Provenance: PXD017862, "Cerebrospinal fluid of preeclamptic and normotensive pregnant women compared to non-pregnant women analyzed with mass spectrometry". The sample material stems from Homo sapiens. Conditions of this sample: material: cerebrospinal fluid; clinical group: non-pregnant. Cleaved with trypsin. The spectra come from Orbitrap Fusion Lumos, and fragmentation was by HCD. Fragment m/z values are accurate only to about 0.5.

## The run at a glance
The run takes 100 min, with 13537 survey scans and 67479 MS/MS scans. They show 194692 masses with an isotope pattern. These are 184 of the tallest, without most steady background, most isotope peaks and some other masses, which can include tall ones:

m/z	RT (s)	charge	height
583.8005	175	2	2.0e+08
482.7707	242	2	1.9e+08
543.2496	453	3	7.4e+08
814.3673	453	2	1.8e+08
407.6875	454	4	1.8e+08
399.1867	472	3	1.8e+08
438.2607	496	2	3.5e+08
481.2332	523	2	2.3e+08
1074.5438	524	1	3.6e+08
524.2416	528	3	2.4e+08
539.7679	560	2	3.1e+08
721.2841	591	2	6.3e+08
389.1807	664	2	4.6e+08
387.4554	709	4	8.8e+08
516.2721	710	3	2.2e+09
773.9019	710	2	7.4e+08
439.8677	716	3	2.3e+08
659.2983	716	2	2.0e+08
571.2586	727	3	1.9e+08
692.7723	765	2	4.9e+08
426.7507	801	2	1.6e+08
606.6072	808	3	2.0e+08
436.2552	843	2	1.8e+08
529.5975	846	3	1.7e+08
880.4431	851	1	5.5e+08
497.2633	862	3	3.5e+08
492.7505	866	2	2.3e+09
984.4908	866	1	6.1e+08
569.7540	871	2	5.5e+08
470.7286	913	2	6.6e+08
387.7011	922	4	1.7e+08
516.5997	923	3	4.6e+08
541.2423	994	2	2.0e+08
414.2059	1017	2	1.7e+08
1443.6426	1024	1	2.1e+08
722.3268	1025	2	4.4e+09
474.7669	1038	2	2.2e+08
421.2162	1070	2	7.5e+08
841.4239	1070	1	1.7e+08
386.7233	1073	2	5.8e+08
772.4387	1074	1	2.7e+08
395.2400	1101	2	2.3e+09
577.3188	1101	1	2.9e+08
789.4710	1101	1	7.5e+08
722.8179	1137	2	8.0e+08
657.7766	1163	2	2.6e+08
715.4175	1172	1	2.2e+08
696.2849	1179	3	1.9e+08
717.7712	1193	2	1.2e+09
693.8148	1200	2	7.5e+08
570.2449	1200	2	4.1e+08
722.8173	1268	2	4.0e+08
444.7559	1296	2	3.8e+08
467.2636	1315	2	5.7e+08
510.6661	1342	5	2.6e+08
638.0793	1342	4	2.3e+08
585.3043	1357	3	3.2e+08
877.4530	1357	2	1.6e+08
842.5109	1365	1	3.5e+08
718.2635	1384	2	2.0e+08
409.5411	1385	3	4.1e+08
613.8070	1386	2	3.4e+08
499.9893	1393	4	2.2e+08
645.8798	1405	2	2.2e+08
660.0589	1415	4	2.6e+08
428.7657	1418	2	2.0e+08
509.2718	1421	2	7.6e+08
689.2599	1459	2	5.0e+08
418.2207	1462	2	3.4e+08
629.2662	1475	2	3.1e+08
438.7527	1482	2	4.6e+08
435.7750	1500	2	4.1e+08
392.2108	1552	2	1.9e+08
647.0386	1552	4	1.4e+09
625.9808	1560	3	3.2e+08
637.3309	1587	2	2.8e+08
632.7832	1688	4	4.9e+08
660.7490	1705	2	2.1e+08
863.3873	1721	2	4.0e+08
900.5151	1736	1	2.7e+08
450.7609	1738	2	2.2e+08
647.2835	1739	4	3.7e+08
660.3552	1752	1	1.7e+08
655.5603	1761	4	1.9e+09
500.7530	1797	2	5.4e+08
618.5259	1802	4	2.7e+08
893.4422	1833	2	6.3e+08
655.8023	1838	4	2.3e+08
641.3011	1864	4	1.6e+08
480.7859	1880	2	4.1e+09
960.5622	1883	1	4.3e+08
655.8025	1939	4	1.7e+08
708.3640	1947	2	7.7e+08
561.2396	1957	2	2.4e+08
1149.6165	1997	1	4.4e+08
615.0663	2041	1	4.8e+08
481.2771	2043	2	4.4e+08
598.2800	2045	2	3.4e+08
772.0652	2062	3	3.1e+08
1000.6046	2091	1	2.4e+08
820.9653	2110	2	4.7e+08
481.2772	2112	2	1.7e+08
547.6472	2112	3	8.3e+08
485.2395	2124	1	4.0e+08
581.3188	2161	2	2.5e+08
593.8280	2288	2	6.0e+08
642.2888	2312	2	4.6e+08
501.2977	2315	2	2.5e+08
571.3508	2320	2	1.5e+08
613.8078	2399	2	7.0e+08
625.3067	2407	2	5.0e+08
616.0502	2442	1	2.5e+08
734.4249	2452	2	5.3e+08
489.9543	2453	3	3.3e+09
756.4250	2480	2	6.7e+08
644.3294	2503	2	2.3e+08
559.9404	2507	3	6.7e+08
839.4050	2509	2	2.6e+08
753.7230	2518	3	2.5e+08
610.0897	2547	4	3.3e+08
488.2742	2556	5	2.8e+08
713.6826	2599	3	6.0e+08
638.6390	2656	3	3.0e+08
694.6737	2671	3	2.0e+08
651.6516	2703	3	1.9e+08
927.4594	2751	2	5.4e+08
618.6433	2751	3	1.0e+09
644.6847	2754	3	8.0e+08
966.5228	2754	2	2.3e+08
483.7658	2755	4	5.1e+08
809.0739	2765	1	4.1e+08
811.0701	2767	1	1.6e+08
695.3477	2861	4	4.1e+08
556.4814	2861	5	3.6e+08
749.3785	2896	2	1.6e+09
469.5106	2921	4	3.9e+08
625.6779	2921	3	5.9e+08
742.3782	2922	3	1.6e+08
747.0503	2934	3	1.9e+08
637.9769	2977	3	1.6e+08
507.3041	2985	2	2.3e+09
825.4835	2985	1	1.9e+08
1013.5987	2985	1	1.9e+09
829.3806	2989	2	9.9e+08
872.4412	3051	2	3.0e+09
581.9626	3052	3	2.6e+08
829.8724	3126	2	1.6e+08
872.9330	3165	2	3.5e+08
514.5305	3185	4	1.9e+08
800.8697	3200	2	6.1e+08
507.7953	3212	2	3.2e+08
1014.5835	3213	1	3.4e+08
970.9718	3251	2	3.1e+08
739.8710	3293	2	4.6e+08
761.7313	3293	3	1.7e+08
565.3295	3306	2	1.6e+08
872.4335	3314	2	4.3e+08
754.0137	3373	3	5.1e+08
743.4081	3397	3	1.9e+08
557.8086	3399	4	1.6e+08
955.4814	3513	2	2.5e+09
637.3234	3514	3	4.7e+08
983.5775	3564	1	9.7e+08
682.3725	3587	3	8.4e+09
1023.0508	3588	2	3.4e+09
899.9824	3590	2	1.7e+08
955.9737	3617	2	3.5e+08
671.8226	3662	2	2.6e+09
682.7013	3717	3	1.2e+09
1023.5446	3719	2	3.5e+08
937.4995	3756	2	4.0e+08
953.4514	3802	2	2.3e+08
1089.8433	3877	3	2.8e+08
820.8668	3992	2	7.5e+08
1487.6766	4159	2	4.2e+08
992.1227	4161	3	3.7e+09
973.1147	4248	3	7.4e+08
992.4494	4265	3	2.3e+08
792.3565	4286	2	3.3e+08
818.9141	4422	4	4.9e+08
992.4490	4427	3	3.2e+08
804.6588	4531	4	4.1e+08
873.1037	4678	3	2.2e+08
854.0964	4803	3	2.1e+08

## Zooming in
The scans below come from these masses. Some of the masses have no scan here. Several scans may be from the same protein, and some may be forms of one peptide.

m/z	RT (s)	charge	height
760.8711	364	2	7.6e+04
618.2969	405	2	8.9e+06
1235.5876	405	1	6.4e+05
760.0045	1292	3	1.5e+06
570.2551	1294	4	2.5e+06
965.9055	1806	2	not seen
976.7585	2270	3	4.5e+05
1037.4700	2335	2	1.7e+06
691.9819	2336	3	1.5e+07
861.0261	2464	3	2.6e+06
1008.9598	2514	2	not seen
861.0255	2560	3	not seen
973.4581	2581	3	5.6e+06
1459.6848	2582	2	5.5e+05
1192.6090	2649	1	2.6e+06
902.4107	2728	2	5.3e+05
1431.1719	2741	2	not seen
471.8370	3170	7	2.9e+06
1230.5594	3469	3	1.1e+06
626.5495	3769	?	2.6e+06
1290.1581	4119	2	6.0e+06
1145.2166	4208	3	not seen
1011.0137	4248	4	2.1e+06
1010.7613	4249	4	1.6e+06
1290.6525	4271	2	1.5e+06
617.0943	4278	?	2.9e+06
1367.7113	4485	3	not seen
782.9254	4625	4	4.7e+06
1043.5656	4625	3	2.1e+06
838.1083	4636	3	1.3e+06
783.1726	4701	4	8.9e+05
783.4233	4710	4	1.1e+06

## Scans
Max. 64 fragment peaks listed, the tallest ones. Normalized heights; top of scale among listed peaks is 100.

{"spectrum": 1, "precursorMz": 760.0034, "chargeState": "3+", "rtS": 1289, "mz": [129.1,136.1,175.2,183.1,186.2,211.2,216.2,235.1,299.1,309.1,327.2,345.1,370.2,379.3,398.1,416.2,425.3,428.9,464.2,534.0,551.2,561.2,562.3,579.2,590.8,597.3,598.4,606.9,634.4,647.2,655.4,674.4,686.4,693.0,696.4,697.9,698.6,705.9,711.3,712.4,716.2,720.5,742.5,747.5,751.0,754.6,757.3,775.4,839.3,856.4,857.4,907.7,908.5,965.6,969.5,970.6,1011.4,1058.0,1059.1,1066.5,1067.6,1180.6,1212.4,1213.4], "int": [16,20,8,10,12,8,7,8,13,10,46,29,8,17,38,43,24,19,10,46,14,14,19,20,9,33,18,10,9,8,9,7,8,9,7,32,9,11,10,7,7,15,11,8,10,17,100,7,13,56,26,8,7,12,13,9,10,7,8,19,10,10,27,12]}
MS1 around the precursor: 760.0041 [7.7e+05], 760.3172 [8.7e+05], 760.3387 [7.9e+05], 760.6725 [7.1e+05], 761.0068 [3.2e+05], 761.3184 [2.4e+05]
Annotation: 425.3 [y3 +HLR]; 597.3 [y5 +GD]; 299.1 [y5(2+)]; 757.3 [y6 +C[+57.0215]]; 379.3 [y6(2+)]; 856.4 [y7 +V]; 428.9 [y7(2+)]; 969.5 [y8 +L]; 1066.5 [y9 +P]; 534.0 [y9(2+)]; 562.3 [y10(2+) +G]; 1180.6 [y11 +G]; 590.8 [y11(2+)]; 634.4 [y12(2+) +S]; 720.5 [y14(2+) +GD]; 907.7 [y17(2+) +SC[+57.0215]Q]; 965.6 [y18(2+) +D]; 1058.0 [y20(2+) +GK]; 705.9 [y20(3+)]; 464.2 [b4]; 551.2 [b5 +S]; 711.3 [b6 +C[+57.0215]]; 839.3 [b7 +Q]; 1011.4 [b9 +GD]; 1212.4 [b12 +SGG]; 606.9 [b12(2+)]; 655.4 [b13(2+) +P]; 579.2 [y5-H2O]; 775.4 [y15-H2O(2+)]; 136.1 [imm. Y]; 857.4 [y7 13C]; 970.6 [y8 13C]; 1067.6 [y9 13C]; 1213.4 [b12 13C]
Best hit: YGKDSC[+57.0215]QGDSGGPLVC[+57.0215]GDHLR
Conf.: confident, 99%
Other possibilities: nothing close

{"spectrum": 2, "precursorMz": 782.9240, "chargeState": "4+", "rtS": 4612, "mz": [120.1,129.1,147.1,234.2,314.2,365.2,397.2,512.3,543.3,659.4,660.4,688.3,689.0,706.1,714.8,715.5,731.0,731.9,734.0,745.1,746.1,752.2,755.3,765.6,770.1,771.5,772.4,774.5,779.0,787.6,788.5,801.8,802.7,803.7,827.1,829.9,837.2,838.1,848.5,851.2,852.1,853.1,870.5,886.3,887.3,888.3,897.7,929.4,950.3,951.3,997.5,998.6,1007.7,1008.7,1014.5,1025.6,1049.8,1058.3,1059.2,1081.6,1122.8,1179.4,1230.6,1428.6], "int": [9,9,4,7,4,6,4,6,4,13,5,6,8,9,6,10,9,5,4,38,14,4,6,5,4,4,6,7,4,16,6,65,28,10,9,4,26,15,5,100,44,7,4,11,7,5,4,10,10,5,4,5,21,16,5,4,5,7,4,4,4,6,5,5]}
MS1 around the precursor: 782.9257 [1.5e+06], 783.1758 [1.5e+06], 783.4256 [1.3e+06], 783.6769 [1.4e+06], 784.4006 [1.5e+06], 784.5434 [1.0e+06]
Annotation: 147.1 [y1 +K]; 365.2 [y3 +MS]; 512.3 [y4 +F]; 659.4 [y5 +F]; 772.4 [y6 +I]; 886.3 [y7 +N]; 1014.5 [y8 +Q]; 1230.6 [y10 +DT]; 1428.6 [y12 +PT]; 714.8 [y12(2+)]; 314.2 [b3 +TIV]; 731.0 [b6 +RFN]; 688.3 [b11(2+)]; 745.1 [b12(2+) +I]; 801.8 [b13(2+) +I]; 851.2 [b14(2+) +V]; 950.3 [b16(2+) +PT]; 1007.7 [b17(2+) +D]; 1058.3 [b18(2+) +T]; 129.1 [y1-H2O]; 998.6 [b17-H2O(2+)]; 706.1 [b18(3+) or y12-H2O(2+)]; 120.1 [imm. F]; 660.4 [y5 13C]; 731.9 [b6 13C]
Best hit: TIVRFNRPFLMIIVPTDTQNIFFMSK
Conf.: confident, 99%
Other possibilities: nothing close

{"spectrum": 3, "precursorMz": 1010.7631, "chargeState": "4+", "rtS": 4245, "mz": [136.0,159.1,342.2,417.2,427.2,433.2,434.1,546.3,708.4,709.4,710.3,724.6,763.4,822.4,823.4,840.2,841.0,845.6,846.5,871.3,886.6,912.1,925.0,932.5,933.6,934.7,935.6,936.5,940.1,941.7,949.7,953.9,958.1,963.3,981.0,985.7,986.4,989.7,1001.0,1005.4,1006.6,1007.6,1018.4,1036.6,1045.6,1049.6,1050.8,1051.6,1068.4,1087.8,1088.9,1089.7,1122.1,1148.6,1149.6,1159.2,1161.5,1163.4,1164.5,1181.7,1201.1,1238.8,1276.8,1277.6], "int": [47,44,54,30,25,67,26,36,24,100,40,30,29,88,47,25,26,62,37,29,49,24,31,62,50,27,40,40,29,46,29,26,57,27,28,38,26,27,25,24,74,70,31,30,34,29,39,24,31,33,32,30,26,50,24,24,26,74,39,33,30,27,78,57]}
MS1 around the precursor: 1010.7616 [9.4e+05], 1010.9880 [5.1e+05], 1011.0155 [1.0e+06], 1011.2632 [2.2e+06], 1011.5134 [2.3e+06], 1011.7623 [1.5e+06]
Annotation: 433.2 [y4]; 546.3 [y5 +L]; 709.4 [y6 +Y]; 822.4 [y7 +I]; 935.6 [y8 +L]; 1238.8 [y21(2+)]; 1276.8 [b22(2+)]; 840.2 [b8 or b15(2+)]; 136.0 [imm. Y]; 159.1 [imm. W]; 434.1 [y4 13C]; 710.3 [y6 13C]; 823.4 [y7 13C]
Best hit: SSQSLLHSNGYNYLDWYLQKPGQSPQLLIYLGSNR
Conf.: fairly confident, 90%
Other possibilities: nothing close

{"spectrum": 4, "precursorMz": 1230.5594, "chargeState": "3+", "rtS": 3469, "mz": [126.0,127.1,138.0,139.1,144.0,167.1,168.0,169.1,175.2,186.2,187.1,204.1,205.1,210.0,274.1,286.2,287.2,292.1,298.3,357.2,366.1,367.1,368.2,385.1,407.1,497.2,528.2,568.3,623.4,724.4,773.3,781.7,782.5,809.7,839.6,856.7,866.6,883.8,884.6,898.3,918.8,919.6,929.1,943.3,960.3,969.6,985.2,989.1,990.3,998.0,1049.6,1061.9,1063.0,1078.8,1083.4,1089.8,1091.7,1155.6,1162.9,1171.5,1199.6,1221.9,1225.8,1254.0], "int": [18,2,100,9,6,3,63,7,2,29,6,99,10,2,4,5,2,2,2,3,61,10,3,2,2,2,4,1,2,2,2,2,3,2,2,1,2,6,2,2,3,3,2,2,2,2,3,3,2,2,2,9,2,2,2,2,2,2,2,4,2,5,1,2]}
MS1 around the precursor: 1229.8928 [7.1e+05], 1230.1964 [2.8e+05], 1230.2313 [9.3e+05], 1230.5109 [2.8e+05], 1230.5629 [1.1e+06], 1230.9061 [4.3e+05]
Annotation: no ion series assigned
Best hit: no confident match

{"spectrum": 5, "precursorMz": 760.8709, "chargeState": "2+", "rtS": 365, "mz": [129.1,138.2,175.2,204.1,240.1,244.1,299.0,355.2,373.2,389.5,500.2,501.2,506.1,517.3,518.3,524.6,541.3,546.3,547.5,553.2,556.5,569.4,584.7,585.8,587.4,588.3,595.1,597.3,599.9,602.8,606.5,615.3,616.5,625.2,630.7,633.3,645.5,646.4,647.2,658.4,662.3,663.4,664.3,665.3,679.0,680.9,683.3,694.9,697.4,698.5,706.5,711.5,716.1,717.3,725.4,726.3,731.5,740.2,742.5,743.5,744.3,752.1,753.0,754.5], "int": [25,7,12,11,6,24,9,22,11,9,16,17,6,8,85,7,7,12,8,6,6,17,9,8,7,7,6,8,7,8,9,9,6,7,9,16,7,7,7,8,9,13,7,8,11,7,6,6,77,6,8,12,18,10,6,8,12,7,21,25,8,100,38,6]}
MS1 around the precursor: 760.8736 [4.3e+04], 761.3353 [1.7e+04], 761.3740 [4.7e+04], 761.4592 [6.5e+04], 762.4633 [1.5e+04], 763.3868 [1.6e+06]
Annotation: no ion series assigned
Best hit: no confident match

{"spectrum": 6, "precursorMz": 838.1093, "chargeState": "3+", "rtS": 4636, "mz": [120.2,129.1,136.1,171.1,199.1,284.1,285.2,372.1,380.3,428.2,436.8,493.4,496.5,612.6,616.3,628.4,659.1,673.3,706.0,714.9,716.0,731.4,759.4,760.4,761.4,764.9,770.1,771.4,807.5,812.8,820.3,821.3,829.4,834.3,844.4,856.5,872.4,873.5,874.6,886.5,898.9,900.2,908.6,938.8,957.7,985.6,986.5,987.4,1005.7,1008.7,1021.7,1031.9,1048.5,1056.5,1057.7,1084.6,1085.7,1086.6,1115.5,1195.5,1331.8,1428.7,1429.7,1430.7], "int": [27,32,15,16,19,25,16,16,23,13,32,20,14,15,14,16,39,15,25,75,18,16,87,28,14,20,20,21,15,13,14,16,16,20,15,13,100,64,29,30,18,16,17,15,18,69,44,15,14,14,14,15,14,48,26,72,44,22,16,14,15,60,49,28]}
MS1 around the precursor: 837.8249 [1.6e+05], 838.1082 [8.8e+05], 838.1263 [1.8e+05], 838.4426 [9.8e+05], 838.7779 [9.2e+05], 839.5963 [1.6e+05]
Relative to scan 2, this peptide measures about 616.36 Da lighter. The peaks in common include scan 2's y7, y12 and y12(2+). Shifted by that mass, divided by the ion's charge: that scan's b11(2+) to 380.3 (b6(2+) here), b12(2+) to 436.8 (b7(2+) here), b13(2+) to 493.4 (b8(2+) here).
Annotation: 886.5 [y7]; 1115.5 [y9 +TQ]; 616.3 [y10(2+) +D]; 1331.8 [y11 +T]; 1428.7 [y12 +P]; 714.9 [y12(2+)]; 764.9 [y13(2+) +V]; 821.3 [y14(2+) +I]; 136.1 [b2(2+) +NR]; 628.4 [b5 +PFL]; 759.4 [b6 +M]; 380.3 [b6(2+)]; 872.4 [b7 +I]; 436.8 [b7(2+)]; 985.6 [b8 +I]; 493.4 [b8(2+)]; 1084.6 [b9 +V]; 129.1 [y1-H2O]; 706.0 [y12-H2O(2+)]; 731.4 [a6]; 120.2 [imm. F]; 760.4 [b6 13C]; 873.5 [b7 13C]; 986.5 [b8 13C]; 1085.7 [b9 13C]; 1429.7 [y12 13C]
Best hit: NRPFLMIIVPTDTQNIFFMSK
Conf.: confident, 99%
Other possibilities: nothing close

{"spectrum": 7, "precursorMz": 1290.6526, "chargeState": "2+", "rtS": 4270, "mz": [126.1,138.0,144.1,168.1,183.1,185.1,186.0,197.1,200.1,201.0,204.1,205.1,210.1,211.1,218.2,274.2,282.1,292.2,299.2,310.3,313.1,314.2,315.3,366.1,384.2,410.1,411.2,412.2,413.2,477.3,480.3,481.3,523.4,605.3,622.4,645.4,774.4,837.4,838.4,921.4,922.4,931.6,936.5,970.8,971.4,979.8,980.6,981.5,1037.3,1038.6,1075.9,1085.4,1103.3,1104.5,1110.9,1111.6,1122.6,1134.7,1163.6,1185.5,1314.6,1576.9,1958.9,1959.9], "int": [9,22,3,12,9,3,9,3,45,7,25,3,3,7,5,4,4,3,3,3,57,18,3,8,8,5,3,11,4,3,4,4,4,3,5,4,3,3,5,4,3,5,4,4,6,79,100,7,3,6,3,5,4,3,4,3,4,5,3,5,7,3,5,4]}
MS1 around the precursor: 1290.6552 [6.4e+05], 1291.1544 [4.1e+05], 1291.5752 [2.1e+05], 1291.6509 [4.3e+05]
Annotation: no ion series assigned
Best hit: not identified

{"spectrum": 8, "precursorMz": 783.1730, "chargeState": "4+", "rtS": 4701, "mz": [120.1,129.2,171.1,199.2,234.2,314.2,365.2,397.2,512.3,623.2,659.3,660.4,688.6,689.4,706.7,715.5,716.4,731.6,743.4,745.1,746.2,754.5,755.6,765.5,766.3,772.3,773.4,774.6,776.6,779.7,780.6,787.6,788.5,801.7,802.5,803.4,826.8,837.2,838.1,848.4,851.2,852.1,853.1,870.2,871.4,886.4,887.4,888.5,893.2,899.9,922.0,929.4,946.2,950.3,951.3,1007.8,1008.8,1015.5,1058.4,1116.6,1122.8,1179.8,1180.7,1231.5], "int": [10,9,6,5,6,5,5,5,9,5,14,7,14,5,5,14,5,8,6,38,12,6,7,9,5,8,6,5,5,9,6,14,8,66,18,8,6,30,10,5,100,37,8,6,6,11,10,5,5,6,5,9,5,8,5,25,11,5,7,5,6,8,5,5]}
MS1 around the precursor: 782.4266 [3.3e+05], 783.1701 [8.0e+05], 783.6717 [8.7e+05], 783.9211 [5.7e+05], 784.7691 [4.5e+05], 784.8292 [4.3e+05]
Against scan 2, this peptide measures about 1.00 Da heavier. Shared peaks include scan 2's b14(2+), b16(2+), b17(2+), y3, y4, y5, y6 and y7.
Annotation: 234.2 [y2 +SK]; 365.2 [y3 +M]; 512.3 [y4 +F]; 659.3 [y5 +F]; 772.3 [y6 +I]; 886.4 [y7 +N]; 1015.5 [y8 +Q[+0.9840]]; 1116.6 [y9 +T]; 1231.5 [y10 +D]; 715.5 [y12(2+) +PT]; 314.2 [b3 +TIV]; 731.6 [b6 +RFN]; 688.6 [b11(2+)]; 745.1 [b12(2+) +I]; 801.7 [b13(2+) +I]; 851.2 [b14(2+) +V]; 950.3 [b16(2+) +PT]; 1007.8 [b17(2+) +D]; 1179.8 [b20(2+) +TQ[+0.9840]N]; 129.2 [y1-H2O]; 120.1 [imm. F]; 660.4 [y5 13C]
Best hit: TIVRFNRPFLMIIVPTDTQ[+0.9840]NIFFMSK
Conf.: leaning, 80%
Other possibilities: TIVRFNRPFLMIIVPTDTQN[+0.9840]IFFMSK - doubtful, 15%
The fragments leave the site open.

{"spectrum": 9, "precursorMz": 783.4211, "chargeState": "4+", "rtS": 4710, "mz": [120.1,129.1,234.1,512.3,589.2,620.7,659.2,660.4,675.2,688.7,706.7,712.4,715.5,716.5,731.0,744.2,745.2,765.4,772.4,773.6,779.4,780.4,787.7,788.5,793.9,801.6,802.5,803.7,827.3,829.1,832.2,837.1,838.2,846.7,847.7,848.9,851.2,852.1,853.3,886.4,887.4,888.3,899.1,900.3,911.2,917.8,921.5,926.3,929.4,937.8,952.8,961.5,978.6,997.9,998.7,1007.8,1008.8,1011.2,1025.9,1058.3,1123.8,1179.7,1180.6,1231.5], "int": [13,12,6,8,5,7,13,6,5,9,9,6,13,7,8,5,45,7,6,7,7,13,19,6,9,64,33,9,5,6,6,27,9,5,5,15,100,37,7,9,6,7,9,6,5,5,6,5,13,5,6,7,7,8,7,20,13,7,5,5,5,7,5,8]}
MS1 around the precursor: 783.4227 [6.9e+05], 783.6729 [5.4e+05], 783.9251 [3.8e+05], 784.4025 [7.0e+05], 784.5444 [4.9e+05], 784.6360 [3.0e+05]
Annotation: 234.1 [y2 +SK]; 512.3 [y4 +FM]; 659.2 [y5 +F]; 772.4 [y6 +I]; 1231.5 [y10]; 715.5 [y12(2+) +PT]; 688.7 [b11(2+)]; 745.2 [b12(2+) +I]; 801.6 [b13(2+) +I]; 851.2 [b14(2+) +V]; 1007.8 [b17(2+) +PTD]; 1058.3 [b18(2+) +T]; 1179.7 [b20(2+) +QN[+0.9840]]; 129.1 [y1-H2O]; 120.1 [imm. F]; 660.4 [y5 13C]
Best hit: TIVRFNRPFLMIIVPTDTQN[+0.9840]IFFMSK via the M+1 peak
Conf.: tentative, 60%
Other possibilities: TIVRFNRPFLMIIVPTDTQ[+0.9840]NIFFMSK via the M+1 peak - doubtful, 30%

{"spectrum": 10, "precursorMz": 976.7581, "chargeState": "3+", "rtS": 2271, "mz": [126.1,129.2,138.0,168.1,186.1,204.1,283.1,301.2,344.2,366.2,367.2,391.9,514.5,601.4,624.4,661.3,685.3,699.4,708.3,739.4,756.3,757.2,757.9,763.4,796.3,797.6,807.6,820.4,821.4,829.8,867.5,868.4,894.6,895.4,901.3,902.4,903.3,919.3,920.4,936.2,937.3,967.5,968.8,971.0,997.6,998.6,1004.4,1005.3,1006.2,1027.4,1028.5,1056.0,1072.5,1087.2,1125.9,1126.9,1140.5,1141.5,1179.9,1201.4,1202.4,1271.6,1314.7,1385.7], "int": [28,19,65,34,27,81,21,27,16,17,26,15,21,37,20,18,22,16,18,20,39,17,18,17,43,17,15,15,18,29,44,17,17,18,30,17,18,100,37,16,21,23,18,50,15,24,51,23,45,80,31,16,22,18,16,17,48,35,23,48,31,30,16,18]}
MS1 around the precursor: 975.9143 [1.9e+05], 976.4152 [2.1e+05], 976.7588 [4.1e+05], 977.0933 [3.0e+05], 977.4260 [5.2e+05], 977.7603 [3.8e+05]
Annotation: 204.1 [y2 +GK]; 367.2 [y3 +Y]; 624.4 [y5 +EK]; 739.4 [y6 +D]; 796.3 [y7 +G]; 867.5 [y8 +A]; 1027.4 [y9 +C[+57.0215]]; 514.5 [y9(2+)]; 1140.5 [y10 +L]; 1271.6 [y11 +M]; 1385.7 [y12 +N]; 1087.2 [y19(2+)]; 685.3 [b5]; 756.3 [b6 +A]; 919.3 [b7 +Y]; 1201.4 [b10 +PGQ]; 601.4 [b10(2+)]; 708.3 [b12(2+) +IT]; 829.8 [b14(2+) +QN]; 186.1 [y2-H2O]; 901.3 [b7-H2O]; 699.4 [b12-H2O(2+)]; 763.4 [b13-H2O(2+)]; 820.4 [b14-H2O(2+)]; 971.0 [parent-H2O(3+)]; 757.2 [b6 13C]; 868.4 [y8 13C]; 902.4 [b7-H2O 13C]; 920.4 [b7 13C]; 1028.5 [y9 13C]; 1141.5 [y10 13C]; 1202.4 [b10 13C]
Best hit: EEC[+57.0215]EHAYPGQITQNMLC[+57.0215]AGDEKYGK
Conf.: confident, 99%
Other possibilities: nothing close

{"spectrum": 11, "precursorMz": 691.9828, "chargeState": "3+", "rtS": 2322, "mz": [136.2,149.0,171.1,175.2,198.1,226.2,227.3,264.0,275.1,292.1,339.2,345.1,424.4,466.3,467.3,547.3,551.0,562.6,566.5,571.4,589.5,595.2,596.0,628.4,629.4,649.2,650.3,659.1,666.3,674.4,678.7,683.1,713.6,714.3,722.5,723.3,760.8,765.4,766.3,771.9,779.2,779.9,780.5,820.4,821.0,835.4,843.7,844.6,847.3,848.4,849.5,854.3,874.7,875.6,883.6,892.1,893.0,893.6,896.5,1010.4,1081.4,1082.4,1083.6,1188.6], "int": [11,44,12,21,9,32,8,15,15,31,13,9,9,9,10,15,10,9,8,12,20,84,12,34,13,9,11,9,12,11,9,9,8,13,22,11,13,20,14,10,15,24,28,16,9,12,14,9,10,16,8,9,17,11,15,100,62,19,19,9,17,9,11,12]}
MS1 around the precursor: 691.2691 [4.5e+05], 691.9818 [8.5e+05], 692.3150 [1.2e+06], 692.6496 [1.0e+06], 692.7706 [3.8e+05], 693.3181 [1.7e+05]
Annotation: 175.2 [y1 +R]; 345.1 [y3 +GL]; 571.4 [y5 +PE]; 628.4 [y6 +G]; 765.4 [y7 +H]; 896.5 [y8 +M]; 1188.6 [y10 +YE]; 659.1 [y11(2+) +Q]; 779.9 [y13(2+) +LQ]; 843.7 [y14(2+) +Q]; 892.1 [y15(2+) +P]; 292.1 [b2 +MC[+57.0215]]; 264.0 [a2]; 595.2 [y10(2+) or y15(3+)]; 136.2 [imm. Y]; 629.4 [y6 13C]
Best hit: MC[+57.0215]PQLQQYEMHGPEGLR
Conf.: confident, 99%
Other possibilities: nothing close

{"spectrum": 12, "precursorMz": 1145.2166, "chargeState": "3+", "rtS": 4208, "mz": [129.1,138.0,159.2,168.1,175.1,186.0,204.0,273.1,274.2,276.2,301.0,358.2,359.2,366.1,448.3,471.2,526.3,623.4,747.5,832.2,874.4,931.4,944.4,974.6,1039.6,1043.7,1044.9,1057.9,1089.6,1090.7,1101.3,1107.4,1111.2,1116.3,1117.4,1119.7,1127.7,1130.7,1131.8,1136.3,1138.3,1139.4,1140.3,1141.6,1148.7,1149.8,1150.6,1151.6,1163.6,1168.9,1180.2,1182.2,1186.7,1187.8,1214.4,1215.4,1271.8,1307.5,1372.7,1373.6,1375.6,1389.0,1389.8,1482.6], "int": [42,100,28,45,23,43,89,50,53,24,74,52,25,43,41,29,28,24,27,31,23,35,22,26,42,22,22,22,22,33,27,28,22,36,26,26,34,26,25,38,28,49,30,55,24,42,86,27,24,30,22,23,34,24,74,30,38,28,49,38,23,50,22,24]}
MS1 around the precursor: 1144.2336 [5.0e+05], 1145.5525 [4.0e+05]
Annotation: 175.1 [y1 +R]; 448.3 [y3 +C[+57.0215]L]; 747.5 [y6 +ALD]; 1039.6 [y8 +YE]; 1186.7 [y9 +F]; 1372.7 [y11 +GE]; 1150.6 [y19(2+)]; 1214.4 [y20(2+) +K]; 1389.0 [y23(2+) +YAD]; 1482.6 [y25(2+) +SV]; 1107.4 [y28(3+) +WGL]; 301.0 [b2 +NW]; 358.2 [b3 +G]; 471.2 [b4 +L]; 874.4 [b8-NH3]; 273.1 [a2]; 1139.4 [parent-H2O(3+)]; 159.2 [imm. W]; 1187.8 [y9 13C]; 1373.6 [y11 13C]
Best hit: NWGLSVYADKPETTKEQ[+0.9840]LGEFYEALDC[+57.0215]LR
Conf.: tentative, 50%
Other possibilities: NWGLSVYADKPETTKEQLGEFYEALDC[+57.0215]LR via the M+1 peak - doubtful, 30%

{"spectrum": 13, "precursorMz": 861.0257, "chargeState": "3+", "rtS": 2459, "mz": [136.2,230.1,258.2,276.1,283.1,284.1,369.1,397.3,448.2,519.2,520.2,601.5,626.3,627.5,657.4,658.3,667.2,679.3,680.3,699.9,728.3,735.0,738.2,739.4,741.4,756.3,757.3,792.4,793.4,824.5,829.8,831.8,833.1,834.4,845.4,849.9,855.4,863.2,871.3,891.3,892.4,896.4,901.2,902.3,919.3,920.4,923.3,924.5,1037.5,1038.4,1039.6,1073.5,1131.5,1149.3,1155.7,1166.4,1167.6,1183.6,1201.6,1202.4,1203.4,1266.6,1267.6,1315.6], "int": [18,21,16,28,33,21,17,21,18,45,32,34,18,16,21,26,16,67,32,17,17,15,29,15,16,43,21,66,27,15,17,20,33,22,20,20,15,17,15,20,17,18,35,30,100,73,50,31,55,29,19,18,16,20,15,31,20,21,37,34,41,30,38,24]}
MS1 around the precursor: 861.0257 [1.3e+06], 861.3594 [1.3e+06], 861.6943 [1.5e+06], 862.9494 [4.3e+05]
Relative to scan 10, this peptide measures about 347.20 Da lighter. Shared peaks include scan 10's b6, b7, b10, b10(2+) and b14(2+).
Annotation: 276.1 [y2 +EK]; 448.2 [y4 +GD]; 519.2 [y5 +A]; 679.3 [y6 +C[+57.0215]]; 792.4 [y7 +L]; 923.3 [y8 +M]; 1037.5 [y9 +N]; 1166.4 [y10 +Q[+0.9840]]; 1267.6 [y11 +T]; 831.8 [y15(2+)]; 756.3 [b6]; 919.3 [b7 +Y]; 1201.6 [b10 +PGQ]; 601.5 [b10(2+)]; 658.3 [b11(2+) +I]; 829.8 [b14(2+) +TQ[+0.9840]N]; 258.2 [y2-H2O]; 667.2 [b5-H2O]; 738.2 [b6-H2O]; 728.3 [a6]; 891.3 [a7]; 855.4 [parent-H2O(3+)]; 136.2 [imm. Y]; 680.3 [y6 13C]; 739.4 [b6-H2O 13C]; 757.3 [b6 13C]; 793.4 [y7 13C]; 920.4 [b7 13C]; 924.5 [y8 13C]; 1038.4 [y9 13C]; 1167.6 [y10 13C]; 1202.4 [b10 13C]
Best hit: EEC[+57.0215]EHAYPGQITQ[+0.9840]NMLC[+57.0215]AGDEK
Conf.: tentative, 60%
Other possibilities: EEC[+57.0215]EHAYPGQITQN[+0.9840]MLC[+57.0215]AGDEK - doubtful, 30%; EEC[+57.0215]EHAYPGQ[+0.9840]ITQNMLC[+57.0215]AGDEK - doubtful, 5%
The fragments leave the site open.

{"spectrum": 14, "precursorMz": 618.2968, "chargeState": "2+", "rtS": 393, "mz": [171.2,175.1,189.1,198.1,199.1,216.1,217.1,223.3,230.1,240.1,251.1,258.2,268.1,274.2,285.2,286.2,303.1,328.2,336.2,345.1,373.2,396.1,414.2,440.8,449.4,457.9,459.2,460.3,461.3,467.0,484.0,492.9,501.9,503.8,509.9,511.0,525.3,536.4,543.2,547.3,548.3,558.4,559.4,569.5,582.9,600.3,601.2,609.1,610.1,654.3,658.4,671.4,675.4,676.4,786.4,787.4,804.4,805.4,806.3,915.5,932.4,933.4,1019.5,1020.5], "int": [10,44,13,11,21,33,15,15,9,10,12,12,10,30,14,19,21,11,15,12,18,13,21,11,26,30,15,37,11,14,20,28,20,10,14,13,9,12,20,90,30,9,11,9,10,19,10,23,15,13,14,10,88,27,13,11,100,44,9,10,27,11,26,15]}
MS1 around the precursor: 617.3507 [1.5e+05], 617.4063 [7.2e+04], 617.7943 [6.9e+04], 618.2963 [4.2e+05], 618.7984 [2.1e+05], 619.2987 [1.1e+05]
Annotation: 175.1 [y1 +R]; 274.2 [y2 +V]; 373.2 [y3 +V]; 460.3 [y4 +S]; 547.3 [y5 +S]; 675.4 [y6 +Q]; 804.4 [y7 +E]; 932.4 [y8 +Q]; 1019.5 [y9 +S]; 217.1 [b2 +ES]; 658.4 [y6-NH3]; 786.4 [y7-H2O]; 457.9 [y8-H2O(2+)]; 199.1 [b2-H2O]; 414.2 [b4-H2O]; 543.2 [b5-H2O]; 671.4 [b6-H2O]; 189.1 [a2]; 461.3 [y4 13C]; 548.3 [y5 13C]; 676.4 [y6 13C]; 805.4 [y7 13C]; 933.4 [y8 13C]; 1020.5 [y9 13C]
Best hit: ESSQEQSSVVR
Conf.: confident, 99%
Other possibilities: nothing close

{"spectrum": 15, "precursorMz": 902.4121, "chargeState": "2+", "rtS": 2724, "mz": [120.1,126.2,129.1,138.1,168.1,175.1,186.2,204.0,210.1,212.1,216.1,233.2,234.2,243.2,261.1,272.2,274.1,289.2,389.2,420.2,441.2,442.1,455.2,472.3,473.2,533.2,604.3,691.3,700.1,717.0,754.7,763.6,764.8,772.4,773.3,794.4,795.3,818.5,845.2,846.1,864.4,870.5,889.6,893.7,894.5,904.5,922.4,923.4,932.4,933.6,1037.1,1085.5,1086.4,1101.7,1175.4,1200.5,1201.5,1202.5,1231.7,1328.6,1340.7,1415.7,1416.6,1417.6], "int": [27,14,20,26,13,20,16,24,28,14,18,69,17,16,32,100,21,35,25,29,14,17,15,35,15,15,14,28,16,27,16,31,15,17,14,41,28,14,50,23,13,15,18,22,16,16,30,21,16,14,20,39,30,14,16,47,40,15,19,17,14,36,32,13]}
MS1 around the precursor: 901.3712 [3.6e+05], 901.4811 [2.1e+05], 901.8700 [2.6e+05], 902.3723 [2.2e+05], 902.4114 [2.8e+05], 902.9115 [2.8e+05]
Annotation: 175.1 [y1 +R]; 289.2 [y3 +GG]; 420.2 [y4 +M]; 533.2 [y5 +L]; 691.3 [y7 +SA]; 794.4 [y8 +C]; 922.4 [y9 +Q]; 1085.5 [y10 +Y]; 1200.5 [y11 +D]; 1328.6 [y12 +Q]; 1415.7 [y13 +S]; 772.4 [y14(2+) +Q]; 261.1 [b2 +FI]; 389.2 [b3 +Q]; 272.2 [y3-NH3]; 243.2 [b2-H2O]; 864.4 [b7-H2O]; 233.2 [a2]; 604.3 [y6 or b5]; 893.7 [parent-H2O(2+)]; 923.4 [y9 13C]; 1086.4 [y10 13C]; 1201.5 [y11 13C]; 1416.6 [y13 13C]
Best hit: FIQSQDYQCSALMGGR
Conf.: confident, 99%
Other possibilities: nothing close

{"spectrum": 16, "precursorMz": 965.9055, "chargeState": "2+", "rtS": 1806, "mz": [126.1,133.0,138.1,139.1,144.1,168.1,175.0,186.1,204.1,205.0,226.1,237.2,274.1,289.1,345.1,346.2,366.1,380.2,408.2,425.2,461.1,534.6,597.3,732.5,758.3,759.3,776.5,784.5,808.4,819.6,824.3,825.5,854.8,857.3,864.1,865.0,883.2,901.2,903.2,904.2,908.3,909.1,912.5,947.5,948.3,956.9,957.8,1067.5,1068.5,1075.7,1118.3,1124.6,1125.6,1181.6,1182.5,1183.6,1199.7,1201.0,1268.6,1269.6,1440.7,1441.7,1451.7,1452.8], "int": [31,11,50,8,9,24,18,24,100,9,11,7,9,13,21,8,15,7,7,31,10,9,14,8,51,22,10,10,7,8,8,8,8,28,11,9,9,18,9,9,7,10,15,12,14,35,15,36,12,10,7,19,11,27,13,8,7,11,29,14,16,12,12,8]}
Annotation: no ion series assigned
Best hit: none found

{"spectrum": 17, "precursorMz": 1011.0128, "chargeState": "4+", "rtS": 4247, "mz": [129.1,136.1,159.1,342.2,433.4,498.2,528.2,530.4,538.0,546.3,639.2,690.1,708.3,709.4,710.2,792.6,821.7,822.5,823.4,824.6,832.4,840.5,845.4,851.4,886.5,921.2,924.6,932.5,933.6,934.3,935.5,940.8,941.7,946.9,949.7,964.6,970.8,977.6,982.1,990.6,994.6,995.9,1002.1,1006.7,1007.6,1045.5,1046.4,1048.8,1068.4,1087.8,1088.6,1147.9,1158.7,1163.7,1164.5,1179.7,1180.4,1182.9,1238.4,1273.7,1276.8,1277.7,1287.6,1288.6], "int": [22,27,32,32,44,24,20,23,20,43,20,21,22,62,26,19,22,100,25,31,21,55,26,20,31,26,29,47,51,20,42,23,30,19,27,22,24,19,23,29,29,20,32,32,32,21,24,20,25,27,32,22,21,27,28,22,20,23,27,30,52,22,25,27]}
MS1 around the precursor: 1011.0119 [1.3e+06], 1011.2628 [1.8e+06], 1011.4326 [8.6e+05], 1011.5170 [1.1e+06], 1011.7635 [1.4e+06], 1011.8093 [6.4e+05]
Annotation: 433.4 [y4]; 546.3 [y5 +L]; 709.4 [y6 +Y]; 822.5 [y7 +I]; 935.5 [y8 +L]; 1048.8 [y9 +L]; 1273.7 [y11 +PQ]; 1088.6 [y19(2+)]; 1288.6 [b12]; 933.6 [b16(2+)]; 1276.8 [b22(2+)]; 528.2 [y5-H2O]; 1158.7 [y10-H2O]; 840.5 [b8 or b15(2+)]; 136.1 [imm. Y]; 159.1 [imm. W]; 710.2 [y6 13C]
Best hit: SSQSLLHSNGYNYLDWYLQKPGQSPQLLIYLGSNR via the M+1 peak
Conf.: fairly confident, 85%
Other possibilities: nothing close

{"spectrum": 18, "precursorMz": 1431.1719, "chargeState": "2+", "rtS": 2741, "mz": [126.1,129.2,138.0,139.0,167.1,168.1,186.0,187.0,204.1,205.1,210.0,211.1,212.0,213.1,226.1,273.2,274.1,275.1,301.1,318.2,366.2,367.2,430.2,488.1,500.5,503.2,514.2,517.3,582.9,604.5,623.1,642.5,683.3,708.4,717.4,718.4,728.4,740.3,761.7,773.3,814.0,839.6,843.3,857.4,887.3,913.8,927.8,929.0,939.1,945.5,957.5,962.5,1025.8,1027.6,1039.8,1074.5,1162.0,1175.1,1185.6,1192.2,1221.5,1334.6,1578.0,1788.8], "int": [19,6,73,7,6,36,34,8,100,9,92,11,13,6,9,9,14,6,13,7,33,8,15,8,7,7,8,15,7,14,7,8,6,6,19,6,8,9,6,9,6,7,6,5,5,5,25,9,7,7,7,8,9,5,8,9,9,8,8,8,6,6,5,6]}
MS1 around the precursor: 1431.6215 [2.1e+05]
Annotation: 204.1 [y2 +GK]; 318.2 [y3 +N]; 517.3 [y6 +GAA]; 717.4 [y8 +LS]; 1334.6 [y14]; 1788.8 [y19]; 301.1 [b2 +NW]; 430.2 [b3 +E]; 773.3 [b6 +TEI]; 945.5 [b8 +TA]; 129.2 [y1-H2O]; 186.0 [y2-H2O]; 514.2 [b4-NH3]; 857.4 [b7-NH3]; 273.2 [a2]; 503.2 [a4]; 718.4 [y8 13C]
Best hit: NWETEITAQPDGGKTENCAVLSGAANGK
Conf.: fairly confident, 90%
Other possibilities: nothing close

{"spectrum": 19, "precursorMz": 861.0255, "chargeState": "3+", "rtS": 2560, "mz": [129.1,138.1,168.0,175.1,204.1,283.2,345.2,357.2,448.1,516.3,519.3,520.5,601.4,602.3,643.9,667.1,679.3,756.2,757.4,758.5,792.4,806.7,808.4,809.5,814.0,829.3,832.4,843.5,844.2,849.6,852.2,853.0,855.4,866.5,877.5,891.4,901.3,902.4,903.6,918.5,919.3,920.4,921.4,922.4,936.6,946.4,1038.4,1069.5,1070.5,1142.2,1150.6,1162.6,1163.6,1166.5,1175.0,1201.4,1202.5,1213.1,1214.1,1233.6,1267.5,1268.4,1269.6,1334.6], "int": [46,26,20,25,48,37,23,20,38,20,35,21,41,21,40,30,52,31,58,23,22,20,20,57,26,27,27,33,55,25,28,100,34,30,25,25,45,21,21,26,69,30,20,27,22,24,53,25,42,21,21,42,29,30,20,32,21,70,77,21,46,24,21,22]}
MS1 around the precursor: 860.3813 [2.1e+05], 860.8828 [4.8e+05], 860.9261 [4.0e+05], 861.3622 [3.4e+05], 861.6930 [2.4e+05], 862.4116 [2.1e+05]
Relative to scan 10, the neutral mass is about 347.20 Da lighter. Shared peaks include that scan's b6, b7, b10 and b10(2+). Shifted by that mass: that scan's y12 to 1038.4 (y9 here).
Annotation: 448.1 [y4]; 519.3 [y5 +A]; 679.3 [y6 +C[+57.0215]]; 792.4 [y7 +L]; 1038.4 [y9 +N[+0.9840]M]; 1166.5 [y10 +Q]; 1267.5 [y11 +T]; 756.2 [b6]; 919.3 [b7 +Y]; 1201.4 [b10 +PGQ]; 601.4 [b10(2+)]; 129.1 [y1-H2O]; 901.3 [b7-H2O]; 855.4 [parent-H2O(3+)]; 902.4 [b7-H2O 13C]; 920.4 [b7 13C]; 1202.5 [b10 13C]; 1268.4 [y11 13C]
Best hit: EEC[+57.0215]EHAYPGQITQN[+0.9840]MLC[+57.0215]AGDEK
Conf.: leaning, 80%
Other possibilities: EEC[+57.0215]EHAYPGQITQ[+0.9840]NMLC[+57.0215]AGDEK - doubtful, 10%
The fragments leave the site open.

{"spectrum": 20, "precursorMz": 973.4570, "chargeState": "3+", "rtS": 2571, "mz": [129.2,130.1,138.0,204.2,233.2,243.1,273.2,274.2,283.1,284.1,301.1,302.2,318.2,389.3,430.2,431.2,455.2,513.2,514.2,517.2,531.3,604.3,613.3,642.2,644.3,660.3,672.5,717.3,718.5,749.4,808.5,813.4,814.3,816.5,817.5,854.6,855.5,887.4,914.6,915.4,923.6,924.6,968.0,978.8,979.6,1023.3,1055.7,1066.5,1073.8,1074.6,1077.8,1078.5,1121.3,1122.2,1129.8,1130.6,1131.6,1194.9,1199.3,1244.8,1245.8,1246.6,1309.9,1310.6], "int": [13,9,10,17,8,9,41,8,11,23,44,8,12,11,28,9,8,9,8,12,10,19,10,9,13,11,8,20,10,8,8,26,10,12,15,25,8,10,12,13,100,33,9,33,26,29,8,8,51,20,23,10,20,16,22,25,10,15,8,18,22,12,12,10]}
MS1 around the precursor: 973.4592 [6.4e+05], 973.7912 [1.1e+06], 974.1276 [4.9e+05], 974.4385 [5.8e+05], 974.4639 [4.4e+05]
Compared with scan 18, the neutral mass is about 57.02 Da heavier. Recurring here: that scan's b2, b3, y2, y3, y6 and y8.
Annotation: 204.2 [y2 +GK]; 318.2 [y3 +N]; 389.3 [y4 +A]; 517.2 [y6 +GA]; 604.3 [y7 +S]; 717.3 [y8 +L]; 816.5 [y9 +V]; 887.4 [y10 +A]; 817.5 [y17(2+)]; 923.6 [y19(2+) +PD]; 1023.3 [y21(2+) +AQ]; 1073.8 [y22(2+) +T]; 1194.9 [y24(2+) +EI]; 1309.9 [y26(2+) +ET]; 301.1 [b2 +NW]; 430.2 [b3 +E]; 531.3 [b4 +T]; 660.3 [b5 +E]; 129.2 [y1-H2O]; 808.5 [y17-H2O(2+)]; 914.6 [y19-H2O(2+)]; 1121.3 [y23-H2O(2+)]; 283.1 [b2-H2O]; 284.1 [b2-NH3]; 513.2 [b4-H2O]; 642.2 [b5-H2O]; 273.2 [a2]; 431.2 [b3 13C]
Best hit: NWETEITAQPDGGKTENC[+57.0215]AVLSGAANGK
Conf.: confident, 99%
Other possibilities: nothing close

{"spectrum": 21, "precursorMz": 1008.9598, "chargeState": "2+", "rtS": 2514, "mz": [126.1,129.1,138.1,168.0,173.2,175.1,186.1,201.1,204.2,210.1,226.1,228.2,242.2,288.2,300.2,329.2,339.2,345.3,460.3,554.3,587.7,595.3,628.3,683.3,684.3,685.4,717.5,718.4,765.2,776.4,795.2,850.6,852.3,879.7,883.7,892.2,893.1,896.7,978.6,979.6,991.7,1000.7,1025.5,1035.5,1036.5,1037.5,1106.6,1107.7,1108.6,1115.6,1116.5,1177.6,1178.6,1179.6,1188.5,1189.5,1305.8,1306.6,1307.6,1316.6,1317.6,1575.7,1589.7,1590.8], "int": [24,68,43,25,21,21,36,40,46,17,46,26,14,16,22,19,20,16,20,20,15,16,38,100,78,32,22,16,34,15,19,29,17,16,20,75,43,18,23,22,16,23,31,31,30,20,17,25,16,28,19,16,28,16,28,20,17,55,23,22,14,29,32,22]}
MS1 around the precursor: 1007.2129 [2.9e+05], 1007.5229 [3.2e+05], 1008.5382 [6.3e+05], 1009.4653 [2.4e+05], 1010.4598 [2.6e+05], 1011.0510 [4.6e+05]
Relative to scan 11, the neutral mass is about 57.02 Da lighter. Recurring here: that scan's y1, y3, y6, y7, y8, y10 and y15(2+).
Annotation: 175.1 [y1 +R]; 288.2 [y2 +L]; 345.3 [y3 +G]; 628.3 [y6 +GPE]; 765.2 [y7 +H]; 896.7 [y8 +M]; 1025.5 [y9 +E]; 1188.5 [y10 +Y]; 1316.6 [y11 +Q]; 892.2 [y15(2+)]; 460.3 [b4]; 554.3 [y5-NH3]; 683.3 [b6-H2O]; 1189.5 [y10 13C]; 1317.6 [y11 13C]
Best hit: MCPQLQQYEMHGPEGLR
Conf.: confident, 99%
Other possibilities: nothing close

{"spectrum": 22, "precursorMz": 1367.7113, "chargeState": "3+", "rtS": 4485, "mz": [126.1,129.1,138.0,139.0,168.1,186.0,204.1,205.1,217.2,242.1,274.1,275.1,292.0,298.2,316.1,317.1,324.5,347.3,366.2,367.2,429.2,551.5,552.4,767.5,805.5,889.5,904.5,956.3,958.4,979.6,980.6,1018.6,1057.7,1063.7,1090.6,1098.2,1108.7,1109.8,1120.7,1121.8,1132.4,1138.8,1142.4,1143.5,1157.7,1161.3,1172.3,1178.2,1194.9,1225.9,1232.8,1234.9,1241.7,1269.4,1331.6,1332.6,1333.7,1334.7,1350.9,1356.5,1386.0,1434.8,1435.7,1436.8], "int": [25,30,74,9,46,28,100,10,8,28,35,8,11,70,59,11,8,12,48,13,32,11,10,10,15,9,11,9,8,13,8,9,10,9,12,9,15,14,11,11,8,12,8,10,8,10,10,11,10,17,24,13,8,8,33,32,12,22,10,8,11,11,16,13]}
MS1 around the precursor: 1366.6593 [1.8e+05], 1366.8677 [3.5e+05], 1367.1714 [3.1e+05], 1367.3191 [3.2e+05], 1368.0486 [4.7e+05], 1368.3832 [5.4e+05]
Annotation: 347.3 [y3 +SLK]; 805.5 [y7]; 904.5 [y8 +V]; 1090.6 [y10 +GE]; 1331.6 [y13 +PSG]; 1234.9 [y23(2+)]; 217.2 [b2 +DT]; 316.1 [b3 +V]; 429.2 [b4 +I]; 767.5 [b7 +KPL]; 979.6 [b9 +LV]; 1108.7 [b10 +E]; 1334.7 [b12 +PE]; 1120.7 [b20(2+)]; 1386.0 [b25(2+)]; 129.1 [y1-H2O]; 242.1 [y2-H2O]; 298.2 [b3-H2O]; 980.6 [b9 13C]; 1332.6 [y13 13C]
Best hit: DTVIKPLLVEPEGLEKETTFNSLLCPSGGEVSEELSLK
Conf.: fairly confident, 90%
Other possibilities: nothing close

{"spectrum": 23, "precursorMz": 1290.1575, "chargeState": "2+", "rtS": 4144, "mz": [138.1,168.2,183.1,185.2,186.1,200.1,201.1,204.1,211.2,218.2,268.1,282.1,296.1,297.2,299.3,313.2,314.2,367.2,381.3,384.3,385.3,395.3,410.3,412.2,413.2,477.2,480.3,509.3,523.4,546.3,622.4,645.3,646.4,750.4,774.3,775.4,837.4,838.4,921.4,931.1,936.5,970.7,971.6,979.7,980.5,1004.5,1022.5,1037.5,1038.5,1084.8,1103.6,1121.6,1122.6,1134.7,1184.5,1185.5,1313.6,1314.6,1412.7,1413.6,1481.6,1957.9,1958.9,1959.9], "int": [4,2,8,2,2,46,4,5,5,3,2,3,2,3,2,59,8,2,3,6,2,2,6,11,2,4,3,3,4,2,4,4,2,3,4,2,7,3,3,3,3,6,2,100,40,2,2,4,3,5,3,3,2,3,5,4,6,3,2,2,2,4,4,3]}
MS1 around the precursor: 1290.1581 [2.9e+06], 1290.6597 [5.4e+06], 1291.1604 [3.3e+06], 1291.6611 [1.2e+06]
Annotation: 218.2 [y2 +AK]; 477.2 [y4 +C[+57.0215]V]; 750.4 [y7 +GTD]; 837.4 [y8 +S]; 936.5 [y9 +V]; 1037.5 [y10 +T]; 1184.5 [y11 +F]; 1313.6 [y12 +E]; 1412.7 [y13 +V]; 931.1 [y17(2+)]; 1957.9 [y18 +P]; 979.7 [y18(2+)]; 313.2 [b3 +AQL]; 412.2 [b4 +V]; 509.3 [b5 +P]; 622.4 [b6 +L]; 1004.5 [b10]; 299.3 [y3-H2O]; 183.1 [b2-NH3]; 296.1 [b3-NH3]; 395.3 [b4-NH3]; 384.3 [a4]; 200.1 [b2 or y2-H2O]; 413.2 [b4 13C]; 838.4 [y8 13C]; 1038.5 [y10 13C]; 1185.5 [y11 13C]; 1314.6 [y12 13C]; 1413.6 [y13 13C]; 1958.9 [y18 13C]
Best hit: AQLVPLPPSTYVEFTVSGTDC[+57.0215]VAK
Conf.: confident, 99%
Other possibilities: nothing close

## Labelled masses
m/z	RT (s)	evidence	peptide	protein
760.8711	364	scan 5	unknown	-
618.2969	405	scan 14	ESSQEQSSVVR	KLK6
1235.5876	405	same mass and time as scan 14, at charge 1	ESSQEQSSVVR	KLK6
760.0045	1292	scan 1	YGKDSC[+57.0215]QGDSGGPLVC[+57.0215]GDHLR	KLK6
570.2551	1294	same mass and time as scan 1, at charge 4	YGKDSC[+57.0215]QGDSGGPLVC[+57.0215]GDHLR	KLK6
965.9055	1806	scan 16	unknown	-
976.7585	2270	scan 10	EEC[+57.0215]EHAYPGQITQNMLC[+57.0215]AGDEKYGK	KLK6
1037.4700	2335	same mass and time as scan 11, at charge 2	MC[+57.0215]PQLQQYEMHGPEGLR	A2M
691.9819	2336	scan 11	MC[+57.0215]PQLQQYEMHGPEGLR	A2M
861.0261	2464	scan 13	EEC[+57.0215]EHAYPGQITQ[+0.9840]NMLC[+57.0215]AGDEK (site uncertain)	KLK6
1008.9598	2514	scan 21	MCPQLQQYEMHGPEGLR	A2M
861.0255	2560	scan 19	EEC[+57.0215]EHAYPGQITQN[+0.9840]MLC[+57.0215]AGDEK (site uncertain)	KLK6
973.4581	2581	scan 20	NWETEITAQPDGGKTENC[+57.0215]AVLSGAANGK	CLEC3B
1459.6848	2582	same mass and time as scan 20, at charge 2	NWETEITAQPDGGKTENC[+57.0215]AVLSGAANGK	CLEC3B
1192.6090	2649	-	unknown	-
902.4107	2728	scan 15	FIQSQDYQCSALMGGR	CSF1R
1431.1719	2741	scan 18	NWETEITAQPDGGKTENCAVLSGAANGK	CLEC3B
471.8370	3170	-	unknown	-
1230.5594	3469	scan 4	unknown	-
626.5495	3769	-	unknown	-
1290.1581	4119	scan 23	AQLVPLPPSTYVEFTVSGTDC[+57.0215]VAK	AHSG
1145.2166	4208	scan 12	NWGLSVYADKPETTKEQ[+0.9840]LGEFYEALDC[+57.0215]LR (uncertain)	ORM1, if the peptide is right
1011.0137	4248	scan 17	SSQSLLHSNGYNYLDWYLQKPGQSPQLLIYLGSNR via the M+1 peak	IGKV2D-28
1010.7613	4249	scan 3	SSQSLLHSNGYNYLDWYLQKPGQSPQLLIYLGSNR	IGKV2D-28
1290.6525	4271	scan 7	unknown	-
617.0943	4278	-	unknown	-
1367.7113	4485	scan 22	DTVIKPLLVEPEGLEKETTFNSLLCPSGGEVSEELSLK	A2M
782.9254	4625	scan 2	TIVRFNRPFLMIIVPTDTQNIFFMSK	SERPINA3
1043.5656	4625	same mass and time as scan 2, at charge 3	TIVRFNRPFLMIIVPTDTQNIFFMSK	SERPINA3
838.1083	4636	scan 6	NRPFLMIIVPTDTQNIFFMSK	SERPINA3
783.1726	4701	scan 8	TIVRFNRPFLMIIVPTDTQ[+0.9840]NIFFMSK (site uncertain)	SERPINA3
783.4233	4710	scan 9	TIVRFNRPFLMIIVPTDTQN[+0.9840]IFFMSK via the M+1 peak (uncertain)	SERPINA3

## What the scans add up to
- Scans 1, 10, 13, 14 and 19: 4 peptides of Kallikrein-6 (KLK6, Q92876). These scans cover residues 81-91 and 166-208 of its 244 residues.
- Scans 2, 6, 8 and 9: 2 peptides of Alpha-1-antichymotrypsin (SERPINA3, P01011). These scans cover residues 391-416 of its 423 residues.
- Scans 11, 21 and 22: 2 peptides of Alpha-2-macroglobulin (A2M, P01023). These scans cover residues 688-704 and 897-934 of its 1474 residues.